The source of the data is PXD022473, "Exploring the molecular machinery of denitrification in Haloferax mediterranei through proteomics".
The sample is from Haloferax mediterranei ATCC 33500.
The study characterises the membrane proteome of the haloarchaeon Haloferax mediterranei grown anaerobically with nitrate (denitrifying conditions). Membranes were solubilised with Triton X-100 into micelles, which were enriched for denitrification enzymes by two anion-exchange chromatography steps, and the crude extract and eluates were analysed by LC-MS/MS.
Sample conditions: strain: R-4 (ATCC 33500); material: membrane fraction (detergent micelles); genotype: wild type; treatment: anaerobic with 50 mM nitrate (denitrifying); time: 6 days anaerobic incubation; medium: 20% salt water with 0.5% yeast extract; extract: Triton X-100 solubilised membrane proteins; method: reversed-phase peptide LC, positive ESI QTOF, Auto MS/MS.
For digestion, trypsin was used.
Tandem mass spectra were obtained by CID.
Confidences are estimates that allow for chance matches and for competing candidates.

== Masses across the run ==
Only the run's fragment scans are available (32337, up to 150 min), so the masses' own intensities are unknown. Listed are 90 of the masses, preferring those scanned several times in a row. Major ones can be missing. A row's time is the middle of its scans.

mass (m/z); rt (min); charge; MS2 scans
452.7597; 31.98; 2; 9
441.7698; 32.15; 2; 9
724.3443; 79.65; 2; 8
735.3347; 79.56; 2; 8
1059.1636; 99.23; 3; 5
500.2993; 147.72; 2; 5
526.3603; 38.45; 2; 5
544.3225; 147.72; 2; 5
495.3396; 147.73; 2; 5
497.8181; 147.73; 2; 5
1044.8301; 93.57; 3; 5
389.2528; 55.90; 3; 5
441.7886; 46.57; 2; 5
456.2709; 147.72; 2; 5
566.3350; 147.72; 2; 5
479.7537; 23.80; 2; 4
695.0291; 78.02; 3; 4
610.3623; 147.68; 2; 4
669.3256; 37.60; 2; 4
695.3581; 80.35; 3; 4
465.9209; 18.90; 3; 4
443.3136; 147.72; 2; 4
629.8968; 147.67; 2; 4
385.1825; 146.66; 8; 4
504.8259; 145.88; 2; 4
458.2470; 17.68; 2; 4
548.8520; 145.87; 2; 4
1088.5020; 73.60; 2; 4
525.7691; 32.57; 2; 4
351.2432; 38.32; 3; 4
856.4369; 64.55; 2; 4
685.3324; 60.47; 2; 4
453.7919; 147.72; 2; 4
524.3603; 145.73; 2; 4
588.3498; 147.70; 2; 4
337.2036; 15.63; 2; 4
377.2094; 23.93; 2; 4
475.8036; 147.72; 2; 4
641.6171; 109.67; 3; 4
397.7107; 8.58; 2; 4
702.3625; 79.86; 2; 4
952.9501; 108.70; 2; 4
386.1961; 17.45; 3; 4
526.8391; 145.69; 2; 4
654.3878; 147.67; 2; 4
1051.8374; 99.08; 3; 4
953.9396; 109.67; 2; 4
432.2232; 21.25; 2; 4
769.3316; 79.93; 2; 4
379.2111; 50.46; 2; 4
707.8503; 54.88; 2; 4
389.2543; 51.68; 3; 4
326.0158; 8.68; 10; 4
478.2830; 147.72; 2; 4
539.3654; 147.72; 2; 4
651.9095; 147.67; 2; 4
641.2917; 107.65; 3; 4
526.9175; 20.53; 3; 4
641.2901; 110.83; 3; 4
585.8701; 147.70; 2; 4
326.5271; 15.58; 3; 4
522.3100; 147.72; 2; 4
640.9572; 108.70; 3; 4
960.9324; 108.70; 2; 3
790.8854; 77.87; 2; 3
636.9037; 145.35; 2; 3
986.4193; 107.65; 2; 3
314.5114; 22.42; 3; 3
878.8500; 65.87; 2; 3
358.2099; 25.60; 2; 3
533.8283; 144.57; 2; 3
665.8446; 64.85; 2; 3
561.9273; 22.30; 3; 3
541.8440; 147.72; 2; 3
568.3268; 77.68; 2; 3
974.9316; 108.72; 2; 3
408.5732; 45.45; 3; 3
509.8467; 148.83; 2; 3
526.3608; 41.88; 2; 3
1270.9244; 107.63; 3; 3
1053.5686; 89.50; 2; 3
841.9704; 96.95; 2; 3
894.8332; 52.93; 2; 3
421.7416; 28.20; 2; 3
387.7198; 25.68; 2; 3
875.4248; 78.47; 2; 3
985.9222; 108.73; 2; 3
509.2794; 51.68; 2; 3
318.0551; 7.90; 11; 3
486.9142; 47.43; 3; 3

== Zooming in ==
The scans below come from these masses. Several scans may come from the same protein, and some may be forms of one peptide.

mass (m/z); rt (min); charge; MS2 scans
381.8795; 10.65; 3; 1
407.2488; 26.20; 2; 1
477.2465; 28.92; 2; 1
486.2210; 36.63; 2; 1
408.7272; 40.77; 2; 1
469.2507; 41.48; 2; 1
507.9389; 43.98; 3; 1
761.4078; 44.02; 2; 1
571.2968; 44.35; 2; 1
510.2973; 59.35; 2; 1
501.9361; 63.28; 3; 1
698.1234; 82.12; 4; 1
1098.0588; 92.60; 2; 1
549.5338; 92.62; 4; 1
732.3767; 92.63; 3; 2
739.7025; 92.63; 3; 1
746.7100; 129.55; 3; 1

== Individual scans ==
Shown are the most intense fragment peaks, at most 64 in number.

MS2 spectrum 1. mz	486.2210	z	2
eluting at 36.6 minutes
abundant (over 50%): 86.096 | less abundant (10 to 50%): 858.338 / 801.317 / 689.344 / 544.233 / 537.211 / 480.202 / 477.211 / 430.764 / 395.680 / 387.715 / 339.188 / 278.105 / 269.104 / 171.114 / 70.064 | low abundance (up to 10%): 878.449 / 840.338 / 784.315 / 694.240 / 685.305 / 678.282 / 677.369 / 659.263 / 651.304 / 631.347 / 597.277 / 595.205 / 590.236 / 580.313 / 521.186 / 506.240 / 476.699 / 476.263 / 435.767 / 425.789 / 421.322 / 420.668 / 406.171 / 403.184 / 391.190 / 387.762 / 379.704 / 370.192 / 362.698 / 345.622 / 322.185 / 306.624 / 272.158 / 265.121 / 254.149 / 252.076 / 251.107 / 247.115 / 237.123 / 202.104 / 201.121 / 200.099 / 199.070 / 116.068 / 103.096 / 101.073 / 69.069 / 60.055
Explained peaks: 86.096 L/I immonium; 171.114 b2; 251.107 y2-H2O; 254.149 b3-H2O; 269.104 internal MH; 272.158 b3; 395.680 b7++; 406.171 y3; 420.668 y7-H2O++; 477.211 p-H2O++; 537.211 y4; 685.305 b6-H2O; 801.317 y6; 840.338 y7-H2O; 858.338 y7
First choice: IGTYMHSY (almost certain, 99%)

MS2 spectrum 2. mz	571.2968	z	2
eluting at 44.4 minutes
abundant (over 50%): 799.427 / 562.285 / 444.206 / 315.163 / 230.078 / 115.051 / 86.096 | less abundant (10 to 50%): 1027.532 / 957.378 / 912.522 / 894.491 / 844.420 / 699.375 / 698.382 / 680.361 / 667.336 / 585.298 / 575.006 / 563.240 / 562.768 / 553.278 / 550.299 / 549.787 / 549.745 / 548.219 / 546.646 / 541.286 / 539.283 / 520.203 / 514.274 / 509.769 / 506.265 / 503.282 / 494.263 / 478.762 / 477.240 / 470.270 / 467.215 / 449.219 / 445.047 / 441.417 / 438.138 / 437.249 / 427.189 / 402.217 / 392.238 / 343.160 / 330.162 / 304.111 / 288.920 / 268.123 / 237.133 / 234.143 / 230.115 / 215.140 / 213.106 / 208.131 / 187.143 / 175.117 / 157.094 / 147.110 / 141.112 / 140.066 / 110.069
Explained peaks: 86.096 L/I immonium; 110.069 H immonium; 115.051 b1; 187.143 internal LT-CO; 215.140 internal LT; 230.078 b2; 234.143 y2; 237.133 internal HV; 315.163 a3; 343.160 b3; 444.206 b4; 470.270 y4; 514.274 y9++; 539.283 b5-H2O; 562.285 p-H2O++; 585.298 y5; 680.361 y6-H2O; 698.382 y6; 799.427 y7; 894.491 y8-H2O; 912.522 y8; 1027.532 y9
First choice: (carb)-ADLTLDHVSK (highly likely, 90%)

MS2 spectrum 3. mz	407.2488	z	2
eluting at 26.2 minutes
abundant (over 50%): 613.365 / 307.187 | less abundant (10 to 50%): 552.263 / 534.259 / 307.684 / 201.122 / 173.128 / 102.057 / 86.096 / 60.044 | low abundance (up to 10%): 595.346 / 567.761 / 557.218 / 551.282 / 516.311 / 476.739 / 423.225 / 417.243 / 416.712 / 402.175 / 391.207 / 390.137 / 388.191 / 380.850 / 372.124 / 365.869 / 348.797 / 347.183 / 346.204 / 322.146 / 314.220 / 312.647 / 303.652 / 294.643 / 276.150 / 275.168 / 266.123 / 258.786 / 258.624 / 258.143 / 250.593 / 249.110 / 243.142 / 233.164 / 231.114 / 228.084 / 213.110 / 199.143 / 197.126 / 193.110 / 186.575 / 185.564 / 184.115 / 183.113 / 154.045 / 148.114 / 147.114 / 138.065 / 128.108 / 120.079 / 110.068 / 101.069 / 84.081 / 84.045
Explained peaks: 60.044 a1; 84.081 K-NH3 immonium; 86.096 L/I immonium; 147.114 y1; 173.128 a2; 183.113 b2-H2O; 197.126 internal PV; 201.122 b2; 258.143 y3-NH3; 275.168 y3; 307.187 y7++; 346.204 y4; 417.243 y5; 516.311 y6; 613.365 y7
First choice: SLPVAAGAK (highly likely, 90%)

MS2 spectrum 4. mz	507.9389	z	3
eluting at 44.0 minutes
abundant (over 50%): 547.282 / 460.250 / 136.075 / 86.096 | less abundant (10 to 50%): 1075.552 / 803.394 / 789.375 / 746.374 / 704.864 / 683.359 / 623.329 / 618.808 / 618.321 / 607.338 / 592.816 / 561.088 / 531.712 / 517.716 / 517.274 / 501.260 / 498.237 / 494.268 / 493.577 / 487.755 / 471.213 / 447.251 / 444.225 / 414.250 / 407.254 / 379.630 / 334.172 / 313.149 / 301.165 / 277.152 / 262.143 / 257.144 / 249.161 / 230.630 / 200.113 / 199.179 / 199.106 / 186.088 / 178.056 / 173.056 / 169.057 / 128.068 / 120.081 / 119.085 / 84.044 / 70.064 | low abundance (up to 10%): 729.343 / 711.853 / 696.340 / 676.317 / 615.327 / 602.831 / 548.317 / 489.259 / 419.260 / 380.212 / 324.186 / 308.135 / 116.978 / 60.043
Explained peaks: 60.043 S immonium; 70.064 P immonium; 84.044 Q-NH3 immonium; 86.096 L/I immonium; 136.075 Y immonium; 186.088 internal GQ; 199.106 internal PT; 230.630 y4++; 249.161 a2; 277.152 b2; 334.172 b3; 380.212 b7-NH3++; 460.250 y4; 487.755 y9++; 547.282 y5; 548.317 b5; 618.321 y6; 623.329 y12++; 696.340 y13-NH3++; 704.864 y13++; 729.343 y7-NH3; 746.374 y7; 803.394 y8; 1075.552 y10
First choice: IYGLTK(carb)GQASPTSR (highly likely, 85%)

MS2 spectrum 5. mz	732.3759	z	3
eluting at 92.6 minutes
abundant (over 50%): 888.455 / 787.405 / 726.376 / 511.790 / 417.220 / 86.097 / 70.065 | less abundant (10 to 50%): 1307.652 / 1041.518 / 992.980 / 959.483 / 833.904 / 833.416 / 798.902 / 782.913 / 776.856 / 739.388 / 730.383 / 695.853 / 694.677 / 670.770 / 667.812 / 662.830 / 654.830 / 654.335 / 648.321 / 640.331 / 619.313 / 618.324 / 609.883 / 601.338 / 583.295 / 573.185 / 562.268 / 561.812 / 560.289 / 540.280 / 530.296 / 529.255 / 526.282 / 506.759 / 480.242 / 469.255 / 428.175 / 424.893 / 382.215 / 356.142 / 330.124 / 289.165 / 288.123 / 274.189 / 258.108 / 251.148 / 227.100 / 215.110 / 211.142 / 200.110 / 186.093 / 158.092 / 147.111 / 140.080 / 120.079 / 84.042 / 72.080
Explained peaks: 70.065 P immonium; 86.097 L/I immonium; 120.079 F immonium; 158.092 y1-NH3; 211.142 b2; 227.100 internal PE; 251.148 internal IH; 258.108 internal DAA; 289.165 y2; 356.142 internal PEE; 417.220 y3; 480.242 y9++; 506.759 y10-H2O++; 530.296 y4; 583.295 b10++; 601.338 y5; 619.313 y17+++; 654.335 b12++; 694.677 y19+++; 695.853 b13-H2O++; 726.376 p-H2O+++; 730.383 y6; 787.405 y7; 833.416 b16++; 888.455 y8; 959.483 y9; 992.980 y18++; 1041.518 y19++; 1307.652 b12
First choice: LPEEAIHLFDAATGEALQNR (almost certain, 99%)

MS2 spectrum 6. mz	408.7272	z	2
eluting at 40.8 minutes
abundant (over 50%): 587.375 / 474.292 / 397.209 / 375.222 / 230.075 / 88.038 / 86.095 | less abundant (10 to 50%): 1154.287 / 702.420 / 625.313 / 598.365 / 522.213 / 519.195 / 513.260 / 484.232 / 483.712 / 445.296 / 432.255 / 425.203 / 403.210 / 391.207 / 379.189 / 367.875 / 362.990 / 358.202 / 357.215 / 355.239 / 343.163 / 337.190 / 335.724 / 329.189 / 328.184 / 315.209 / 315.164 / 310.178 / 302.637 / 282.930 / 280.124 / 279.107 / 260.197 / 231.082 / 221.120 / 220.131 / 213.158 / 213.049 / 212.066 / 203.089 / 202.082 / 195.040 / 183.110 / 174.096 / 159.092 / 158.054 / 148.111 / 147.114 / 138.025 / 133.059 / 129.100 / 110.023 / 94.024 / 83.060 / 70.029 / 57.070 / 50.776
Explained peaks: 86.095 L/I immonium; 88.038 a1; 147.114 y1; 202.082 a2; 212.066 b2-H2O; 213.049 b2-NH3; 213.158 internal LV; 230.075 b2; 260.197 y2; 315.164 a3; 328.184 internal LVD; 343.163 b3; 357.215 y3-H2O; 358.202 y3-NH3; 375.222 y3; 425.203 b4-NH3; 474.292 y4; 587.375 y5
First choice: DNLVDLK (almost certain, 99%)

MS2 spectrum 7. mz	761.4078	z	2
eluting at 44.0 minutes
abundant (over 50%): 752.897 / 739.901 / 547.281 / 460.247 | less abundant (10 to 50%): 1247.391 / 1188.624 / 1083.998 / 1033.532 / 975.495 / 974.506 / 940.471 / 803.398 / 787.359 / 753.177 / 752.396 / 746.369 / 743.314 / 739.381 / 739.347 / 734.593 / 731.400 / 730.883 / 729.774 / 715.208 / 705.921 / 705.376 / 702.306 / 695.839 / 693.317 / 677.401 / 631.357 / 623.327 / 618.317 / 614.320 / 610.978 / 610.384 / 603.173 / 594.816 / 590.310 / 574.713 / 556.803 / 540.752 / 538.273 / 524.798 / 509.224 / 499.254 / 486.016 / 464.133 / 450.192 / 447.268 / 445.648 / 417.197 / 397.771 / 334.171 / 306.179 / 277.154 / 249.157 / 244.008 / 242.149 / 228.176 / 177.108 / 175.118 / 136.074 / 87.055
Same neutral mass as scan 4, in a different charge state and at about the same time. The peaks in common include that scan's b2, b3, y4, y5, y6, y7, y8 and y12++.
Explained peaks: 136.074 Y immonium; 175.118 y1; 249.157 a2; 277.154 b2; 306.179 a3; 334.171 b3; 460.247 y4; 538.273 y10++; 547.281 y5; 594.816 y11++; 614.320 y12-H2O++; 618.317 y6; 623.327 y12++; 746.369 y7; 752.396 p-H2O++; 752.897 p-NH3++; 803.398 y8; 974.506 y9; 1188.624 y11
First choice: IYGLTK(carb)GQASPTSR (highly likely, 90%)

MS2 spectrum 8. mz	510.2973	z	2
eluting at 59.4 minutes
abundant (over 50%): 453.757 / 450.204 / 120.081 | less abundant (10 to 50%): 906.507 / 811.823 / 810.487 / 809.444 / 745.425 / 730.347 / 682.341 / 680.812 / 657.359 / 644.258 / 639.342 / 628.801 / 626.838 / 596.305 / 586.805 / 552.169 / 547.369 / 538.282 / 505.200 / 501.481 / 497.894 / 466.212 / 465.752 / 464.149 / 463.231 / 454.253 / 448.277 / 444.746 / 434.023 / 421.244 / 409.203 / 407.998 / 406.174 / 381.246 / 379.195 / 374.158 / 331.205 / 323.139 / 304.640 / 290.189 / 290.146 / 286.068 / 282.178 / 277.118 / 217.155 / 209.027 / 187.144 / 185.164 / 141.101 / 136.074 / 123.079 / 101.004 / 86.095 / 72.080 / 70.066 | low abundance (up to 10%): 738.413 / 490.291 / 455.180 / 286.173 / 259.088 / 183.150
Explained peaks: 70.066 P immonium; 72.080 V immonium; 86.095 L/I immonium; 136.074 Y immonium; 183.150 a2; 282.178 b3; 381.246 b4; 444.746 y8-H2O++; 453.757 y8++; 639.342 y5; 738.413 y6; 809.444 y7; 906.507 y8
First choice: LPAVTSLYR (almost certain, 99%)

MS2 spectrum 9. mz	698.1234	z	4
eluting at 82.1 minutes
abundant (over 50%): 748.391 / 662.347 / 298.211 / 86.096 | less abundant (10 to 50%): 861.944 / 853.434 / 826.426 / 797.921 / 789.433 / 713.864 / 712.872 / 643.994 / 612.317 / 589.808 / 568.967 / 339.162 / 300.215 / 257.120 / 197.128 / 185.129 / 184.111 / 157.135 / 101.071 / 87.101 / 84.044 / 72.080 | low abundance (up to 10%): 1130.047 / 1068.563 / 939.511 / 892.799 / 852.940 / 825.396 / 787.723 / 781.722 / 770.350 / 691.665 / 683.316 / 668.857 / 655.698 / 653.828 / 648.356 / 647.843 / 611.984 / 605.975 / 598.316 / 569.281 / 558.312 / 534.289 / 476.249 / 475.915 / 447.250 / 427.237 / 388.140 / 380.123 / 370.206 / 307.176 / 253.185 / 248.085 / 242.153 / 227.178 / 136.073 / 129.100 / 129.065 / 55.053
Explained peaks: 72.080 V immonium; 84.044 E-H2O immonium; 86.096 L/I immonium; 101.071 Q immonium; 136.073 Y immonium; 157.135 a2; 185.129 b2; 298.211 b3; 307.176 y5++; 370.206 internal LQQ; 653.828 y11-NH3++; 662.347 y11++; 712.872 y12++; 748.391 y13++; 797.921 y14++; 826.426 b8; 852.940 y15-H2O++; 853.434 y15-NH3++; 861.944 y15++; 892.799 y24+++; 939.511 b9
First choice: IAILNDGELQQVATPLEAYHRPANR (highly likely, 90%)

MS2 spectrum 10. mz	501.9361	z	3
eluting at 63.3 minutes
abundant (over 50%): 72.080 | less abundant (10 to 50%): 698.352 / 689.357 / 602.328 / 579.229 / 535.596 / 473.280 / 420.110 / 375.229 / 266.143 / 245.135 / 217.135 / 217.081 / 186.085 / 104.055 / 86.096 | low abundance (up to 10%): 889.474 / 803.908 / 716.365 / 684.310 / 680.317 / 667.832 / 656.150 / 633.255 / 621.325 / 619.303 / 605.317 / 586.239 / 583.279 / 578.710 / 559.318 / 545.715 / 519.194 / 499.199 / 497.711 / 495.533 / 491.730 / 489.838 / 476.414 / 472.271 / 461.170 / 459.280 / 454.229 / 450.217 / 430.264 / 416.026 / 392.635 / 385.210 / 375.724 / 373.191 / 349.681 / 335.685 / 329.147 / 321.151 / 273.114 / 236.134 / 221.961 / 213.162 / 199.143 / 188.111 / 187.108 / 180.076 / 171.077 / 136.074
Explained peaks: 72.080 V immonium; 86.096 L/I immonium; 104.055 M immonium; 187.108 internal VS; 217.081 internal SE; 217.135 a2; 245.135 b2; 373.191 b4; 473.280 y4; 602.328 y5; 621.325 y12-H2O++; 689.357 y6; 698.352 b7-H2O; 716.365 b7; 889.474 y8
First choice: MIAGLETVSEGQIR (highly likely, 90%)

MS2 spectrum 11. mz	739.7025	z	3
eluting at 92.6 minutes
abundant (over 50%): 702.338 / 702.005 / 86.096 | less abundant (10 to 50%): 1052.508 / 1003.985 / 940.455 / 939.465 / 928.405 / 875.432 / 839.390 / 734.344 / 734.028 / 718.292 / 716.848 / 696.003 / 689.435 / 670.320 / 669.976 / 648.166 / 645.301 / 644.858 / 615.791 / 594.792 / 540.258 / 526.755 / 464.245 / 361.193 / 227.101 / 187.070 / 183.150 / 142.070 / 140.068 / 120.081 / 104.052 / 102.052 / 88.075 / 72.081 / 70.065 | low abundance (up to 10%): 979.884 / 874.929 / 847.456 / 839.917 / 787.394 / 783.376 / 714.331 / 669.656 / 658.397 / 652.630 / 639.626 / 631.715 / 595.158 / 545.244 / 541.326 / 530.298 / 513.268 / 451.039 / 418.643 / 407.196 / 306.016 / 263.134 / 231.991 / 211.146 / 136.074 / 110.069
Explained peaks: 70.065 P immonium; 86.096 L/I immonium; 110.069 H immonium; 120.081 F immonium; 183.150 a2; 211.146 b2; 513.268 y4-NH3; 530.298 y4; 540.258 b5; 669.656 y18+++; 702.005 y19+++; 702.338 y19+++ M+1; 734.028 p-NH3+++; 787.394 y7; 874.929 y16++; 875.432 y16++ M+1; 939.465 y17++; 1003.985 y18++; 1052.508 y19++
First choice: LPEEAIHLFDAATGEALQNR and a sodium ion in place of a proton (+21.982 Da), position not fixed by the fragments (about even, 40%)

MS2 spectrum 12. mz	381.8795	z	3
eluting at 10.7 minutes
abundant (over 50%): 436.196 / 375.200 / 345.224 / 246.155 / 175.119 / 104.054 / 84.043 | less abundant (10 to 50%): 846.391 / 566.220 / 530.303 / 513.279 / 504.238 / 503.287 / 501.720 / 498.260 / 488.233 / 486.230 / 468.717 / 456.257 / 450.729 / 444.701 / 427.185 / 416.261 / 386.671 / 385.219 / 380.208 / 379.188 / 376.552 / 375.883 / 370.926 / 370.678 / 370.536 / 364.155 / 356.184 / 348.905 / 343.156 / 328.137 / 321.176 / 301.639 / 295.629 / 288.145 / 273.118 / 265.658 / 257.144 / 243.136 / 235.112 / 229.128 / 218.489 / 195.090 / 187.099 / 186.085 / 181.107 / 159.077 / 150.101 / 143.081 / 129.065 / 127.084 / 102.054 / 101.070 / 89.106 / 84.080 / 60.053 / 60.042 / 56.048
Explained peaks: 84.043 E-H2O immonium; 101.070 Q immonium; 102.054 E immonium; 175.119 y1; 229.128 y2-NH3; 246.155 y2; 257.144 b5++; 273.118 internal GQS; 321.176 b6++; 345.224 y3; 375.883 p-H2O+++; 380.208 y8++; 385.219 b3; 416.261 y4; 456.257 b4; 503.287 y5; 513.279 b5
First choice: RVEAGQSAVAR (almost certain, 99%)

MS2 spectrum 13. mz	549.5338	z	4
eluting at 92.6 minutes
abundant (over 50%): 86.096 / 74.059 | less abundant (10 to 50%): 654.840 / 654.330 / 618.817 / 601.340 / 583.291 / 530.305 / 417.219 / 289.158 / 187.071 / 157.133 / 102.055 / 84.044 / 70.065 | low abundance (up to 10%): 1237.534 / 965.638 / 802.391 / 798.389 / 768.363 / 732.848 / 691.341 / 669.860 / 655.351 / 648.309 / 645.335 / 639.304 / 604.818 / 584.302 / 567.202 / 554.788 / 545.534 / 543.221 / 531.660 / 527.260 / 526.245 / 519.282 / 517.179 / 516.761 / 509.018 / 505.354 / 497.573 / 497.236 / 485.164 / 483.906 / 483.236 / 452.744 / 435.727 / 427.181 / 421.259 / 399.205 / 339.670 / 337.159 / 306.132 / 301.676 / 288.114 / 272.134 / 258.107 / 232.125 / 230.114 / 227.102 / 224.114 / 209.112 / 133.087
Same neutral mass as scan 5, at another charge and at about the same time. The peaks in common include that scan's b10++, b12++, y2, y3, y4 and y5.
Explained peaks: 70.065 P immonium; 74.059 T immonium; 84.044 E-H2O immonium; 86.096 L/I immonium; 102.055 E immonium; 209.112 y3++; 230.114 internal ATG; 258.107 internal DAA; 272.134 y2-NH3; 289.158 y2; 399.205 y3-H2O; 417.219 y3; 427.181 internal PEEA; 435.727 y8-H2O++; 530.305 y4; 583.291 b10++; 584.302 y5-NH3; 601.340 y5; 618.817 b11++; 645.335 b12-H2O++; 654.330 b12++
First choice: LPEEAIHLFDAATGEALQNR (highly likely, 90%)

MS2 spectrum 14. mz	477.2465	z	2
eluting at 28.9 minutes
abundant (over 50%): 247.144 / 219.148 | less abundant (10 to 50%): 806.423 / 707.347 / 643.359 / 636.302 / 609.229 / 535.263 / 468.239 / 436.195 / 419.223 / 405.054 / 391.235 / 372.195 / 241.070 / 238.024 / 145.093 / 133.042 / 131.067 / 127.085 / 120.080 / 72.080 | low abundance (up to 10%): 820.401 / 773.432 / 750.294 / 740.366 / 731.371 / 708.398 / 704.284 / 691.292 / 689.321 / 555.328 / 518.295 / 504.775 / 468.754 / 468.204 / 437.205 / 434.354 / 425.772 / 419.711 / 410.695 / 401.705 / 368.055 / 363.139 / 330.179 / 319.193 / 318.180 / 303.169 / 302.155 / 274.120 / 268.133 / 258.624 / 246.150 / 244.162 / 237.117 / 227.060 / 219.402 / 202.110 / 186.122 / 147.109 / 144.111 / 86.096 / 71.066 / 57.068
Explained peaks: 72.080 V immonium; 120.080 F immonium; 219.148 a2; 247.144 b2; 268.133 y5++; 318.180 b3; 372.195 y4-CH4SO; 391.235 a4; 419.223 b4; 436.195 y4; 468.239 p-H2O++; 518.295 b5; 535.263 y5; 636.302 y6; 707.347 y7; 806.423 y8
First choice: FVATVGGM(ox)R (almost certain, 99%)

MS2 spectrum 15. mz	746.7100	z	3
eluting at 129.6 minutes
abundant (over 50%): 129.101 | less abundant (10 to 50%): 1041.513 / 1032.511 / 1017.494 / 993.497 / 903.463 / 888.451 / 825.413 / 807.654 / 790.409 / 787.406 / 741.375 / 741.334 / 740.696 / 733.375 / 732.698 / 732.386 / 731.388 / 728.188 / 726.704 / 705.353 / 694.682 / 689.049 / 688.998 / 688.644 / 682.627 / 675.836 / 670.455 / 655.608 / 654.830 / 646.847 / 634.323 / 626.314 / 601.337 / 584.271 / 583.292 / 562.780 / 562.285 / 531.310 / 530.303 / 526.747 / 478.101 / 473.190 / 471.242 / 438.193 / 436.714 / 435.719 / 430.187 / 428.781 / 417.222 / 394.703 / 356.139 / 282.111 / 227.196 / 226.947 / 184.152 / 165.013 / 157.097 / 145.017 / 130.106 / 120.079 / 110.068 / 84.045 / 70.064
Explained peaks: 70.064 P immonium; 84.045 E-H2O immonium; 120.079 F immonium; 129.101 a1; 130.106 a1 M+1; 157.097 b1; 417.222 y3; 435.719 y8-H2O++; 471.242 y9-H2O++; 530.303 y4; 601.337 y5; 675.836 b12++; 694.682 y19+++; 740.696 p-H2O+++; 787.406 y7; 888.451 y8; 1032.511 b19++; 1041.513 y19++
First choice: (carb)-LPEEAIHLFDAATGEALQNR (less likely, 35%)

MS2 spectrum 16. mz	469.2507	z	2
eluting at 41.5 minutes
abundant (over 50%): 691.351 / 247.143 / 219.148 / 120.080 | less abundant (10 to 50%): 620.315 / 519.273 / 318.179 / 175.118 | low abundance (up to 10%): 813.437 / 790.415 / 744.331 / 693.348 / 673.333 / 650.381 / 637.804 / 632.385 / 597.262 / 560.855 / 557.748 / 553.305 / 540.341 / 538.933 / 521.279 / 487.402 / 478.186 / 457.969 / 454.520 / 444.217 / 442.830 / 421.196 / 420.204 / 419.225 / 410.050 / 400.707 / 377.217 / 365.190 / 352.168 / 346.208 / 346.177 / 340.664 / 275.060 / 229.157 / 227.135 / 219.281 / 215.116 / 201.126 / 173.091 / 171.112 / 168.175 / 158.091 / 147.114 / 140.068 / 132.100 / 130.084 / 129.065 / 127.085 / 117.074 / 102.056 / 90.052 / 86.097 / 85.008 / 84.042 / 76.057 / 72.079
Against scan 14, the neutral mass is about 15.99 Da lighter. Recurring here: scan 14's b2, b3 and b4. Moved by the same mass: scan 14's y4 to 420.204, y5 to 519.273, y6 to 620.315, y7 to 691.351, y8 to 790.415.
Explained peaks: 72.079 V immonium; 120.080 F immonium; 158.091 y1-NH3; 171.112 internal VA; 173.091 internal AT; 175.118 y1; 219.148 a2; 247.143 b2; 318.179 b3; 346.177 y7++; 419.225 b4; 420.204 y4; 519.273 y5; 620.315 y6; 673.333 y7-H2O; 691.351 y7; 790.415 y8
First choice: FVATVGGMR (almost certain, 99%)

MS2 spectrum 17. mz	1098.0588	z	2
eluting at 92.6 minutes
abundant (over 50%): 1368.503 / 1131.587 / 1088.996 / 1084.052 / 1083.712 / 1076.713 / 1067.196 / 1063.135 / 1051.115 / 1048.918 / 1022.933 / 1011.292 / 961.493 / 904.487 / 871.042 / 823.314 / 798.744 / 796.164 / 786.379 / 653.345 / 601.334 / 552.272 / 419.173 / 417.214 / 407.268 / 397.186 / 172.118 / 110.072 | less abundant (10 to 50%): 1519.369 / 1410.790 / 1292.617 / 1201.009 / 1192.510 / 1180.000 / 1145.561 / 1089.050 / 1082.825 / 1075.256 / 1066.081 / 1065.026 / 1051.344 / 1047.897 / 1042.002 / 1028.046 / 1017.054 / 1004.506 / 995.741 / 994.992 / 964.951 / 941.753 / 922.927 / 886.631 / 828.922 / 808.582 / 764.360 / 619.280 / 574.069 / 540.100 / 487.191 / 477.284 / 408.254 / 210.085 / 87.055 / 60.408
Explained peaks: 87.055 N immonium; 110.072 H immonium; 417.214 y3; 601.334 y5; 653.345 b6; 1089.050 p-H2O++; 1145.561 y11; 1292.617 y12
First choice: LPEEAIHLFDAATGEALQNR (highly likely, 90%)

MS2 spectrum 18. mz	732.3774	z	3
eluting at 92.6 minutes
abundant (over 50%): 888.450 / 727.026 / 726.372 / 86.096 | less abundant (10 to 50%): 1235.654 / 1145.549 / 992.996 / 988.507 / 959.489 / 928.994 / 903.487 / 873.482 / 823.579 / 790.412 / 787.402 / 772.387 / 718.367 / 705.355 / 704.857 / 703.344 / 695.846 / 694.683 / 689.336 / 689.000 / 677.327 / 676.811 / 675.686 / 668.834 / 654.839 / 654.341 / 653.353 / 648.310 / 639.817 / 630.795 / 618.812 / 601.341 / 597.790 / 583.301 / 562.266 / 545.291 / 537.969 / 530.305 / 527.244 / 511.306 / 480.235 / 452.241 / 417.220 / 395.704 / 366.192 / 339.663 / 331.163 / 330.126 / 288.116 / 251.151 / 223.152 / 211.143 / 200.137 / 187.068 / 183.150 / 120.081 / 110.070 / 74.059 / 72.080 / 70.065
The same neutral mass as scan 13, in a different charge state and at about the same time. The peaks in common include that scan's b10++, b11++, b12++, y3, y4 and y5.
Explained peaks: 70.065 P immonium; 74.059 T immonium; 86.096 L/I immonium; 110.070 H immonium; 120.081 F immonium; 183.150 a2; 211.143 b2; 251.151 internal IH; 288.116 internal TGE; 330.126 internal EEA; 395.704 b7++; 417.220 y3; 530.305 y4; 583.301 b10++; 601.341 y5; 618.812 b11++; 653.353 b6; 654.341 b12++; 654.839 b12++ M+1; 677.327 internal PEEAIH; 694.683 y19+++; 695.846 b13-H2O++; 703.344 y13++; 704.857 b13++; 705.355 b13++ M+1; 726.372 p-H2O+++; 772.387 b7-H2O; 787.402 y7; 790.412 b7; 888.450 y8; 903.487 b8; 959.489 y9; 992.996 y18++; 1145.549 y11
First choice: LPEEAIHLFDAATGEALQNR (almost certain, 99%)

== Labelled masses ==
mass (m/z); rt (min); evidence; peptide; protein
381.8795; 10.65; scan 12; RVEAGQSAVAR; ugpC3
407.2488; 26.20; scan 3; SLPVAAGAK; korB
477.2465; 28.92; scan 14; FVATVGGM(ox)R; ugpC3
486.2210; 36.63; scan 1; IGTYMHSY; korB
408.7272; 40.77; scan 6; DNLVDLK; korB
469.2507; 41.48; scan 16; FVATVGGMR; ugpC3
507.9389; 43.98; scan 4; IYGLTK(carb)GQASPTSR; korB
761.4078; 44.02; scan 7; IYGLTK(carb)GQASPTSR; korB
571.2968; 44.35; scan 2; (carb)-ADLTLDHVSK; ugpC3
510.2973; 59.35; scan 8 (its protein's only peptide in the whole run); LPAVTSLYR; YccF domain-containing protein (I3R0X1) (rests on one peptide)
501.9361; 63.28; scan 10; MIAGLETVSEGQIR; ugpC3
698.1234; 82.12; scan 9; IAILNDGELQQVATPLEAYHRPANR; ugpC3
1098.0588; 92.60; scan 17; LPEEAIHLFDAATGEALQNR; ugpC3
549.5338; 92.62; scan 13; LPEEAIHLFDAATGEALQNR; ugpC3
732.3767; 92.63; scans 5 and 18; LPEEAIHLFDAATGEALQNR; ugpC3
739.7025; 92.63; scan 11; LPEEAIHLFDAATGEALQNR plus a sodium ion in place of a proton (+21.982 Da), site not determined (only a guess); ugpC3, if the peptide is right
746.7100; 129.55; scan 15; (carb)-LPEEAIHLFDAATGEALQNR (only a guess); ugpC3, if the peptide is right

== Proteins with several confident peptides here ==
- Scans 1, 3, 4, 6 and 7: 4 peptides of 2-oxoacid ferredoxin oxidoreductase (korB, I3R2X2). These scans cover residues 57-64, 73-81, 125-138 and 216-222 of its 287 residues.
- Scans 2, 5, 9, 10, 12, 13, 14, 16, 17 and 18: 6 peptides of ABC-type D-xylose/L-arabinose transporter (ugpC3, I3R8K3). These scans cover residues 2-11, 52-65, 209-233 and 326-365 of its 379 residues. Scans 11 and 15 may belong here too.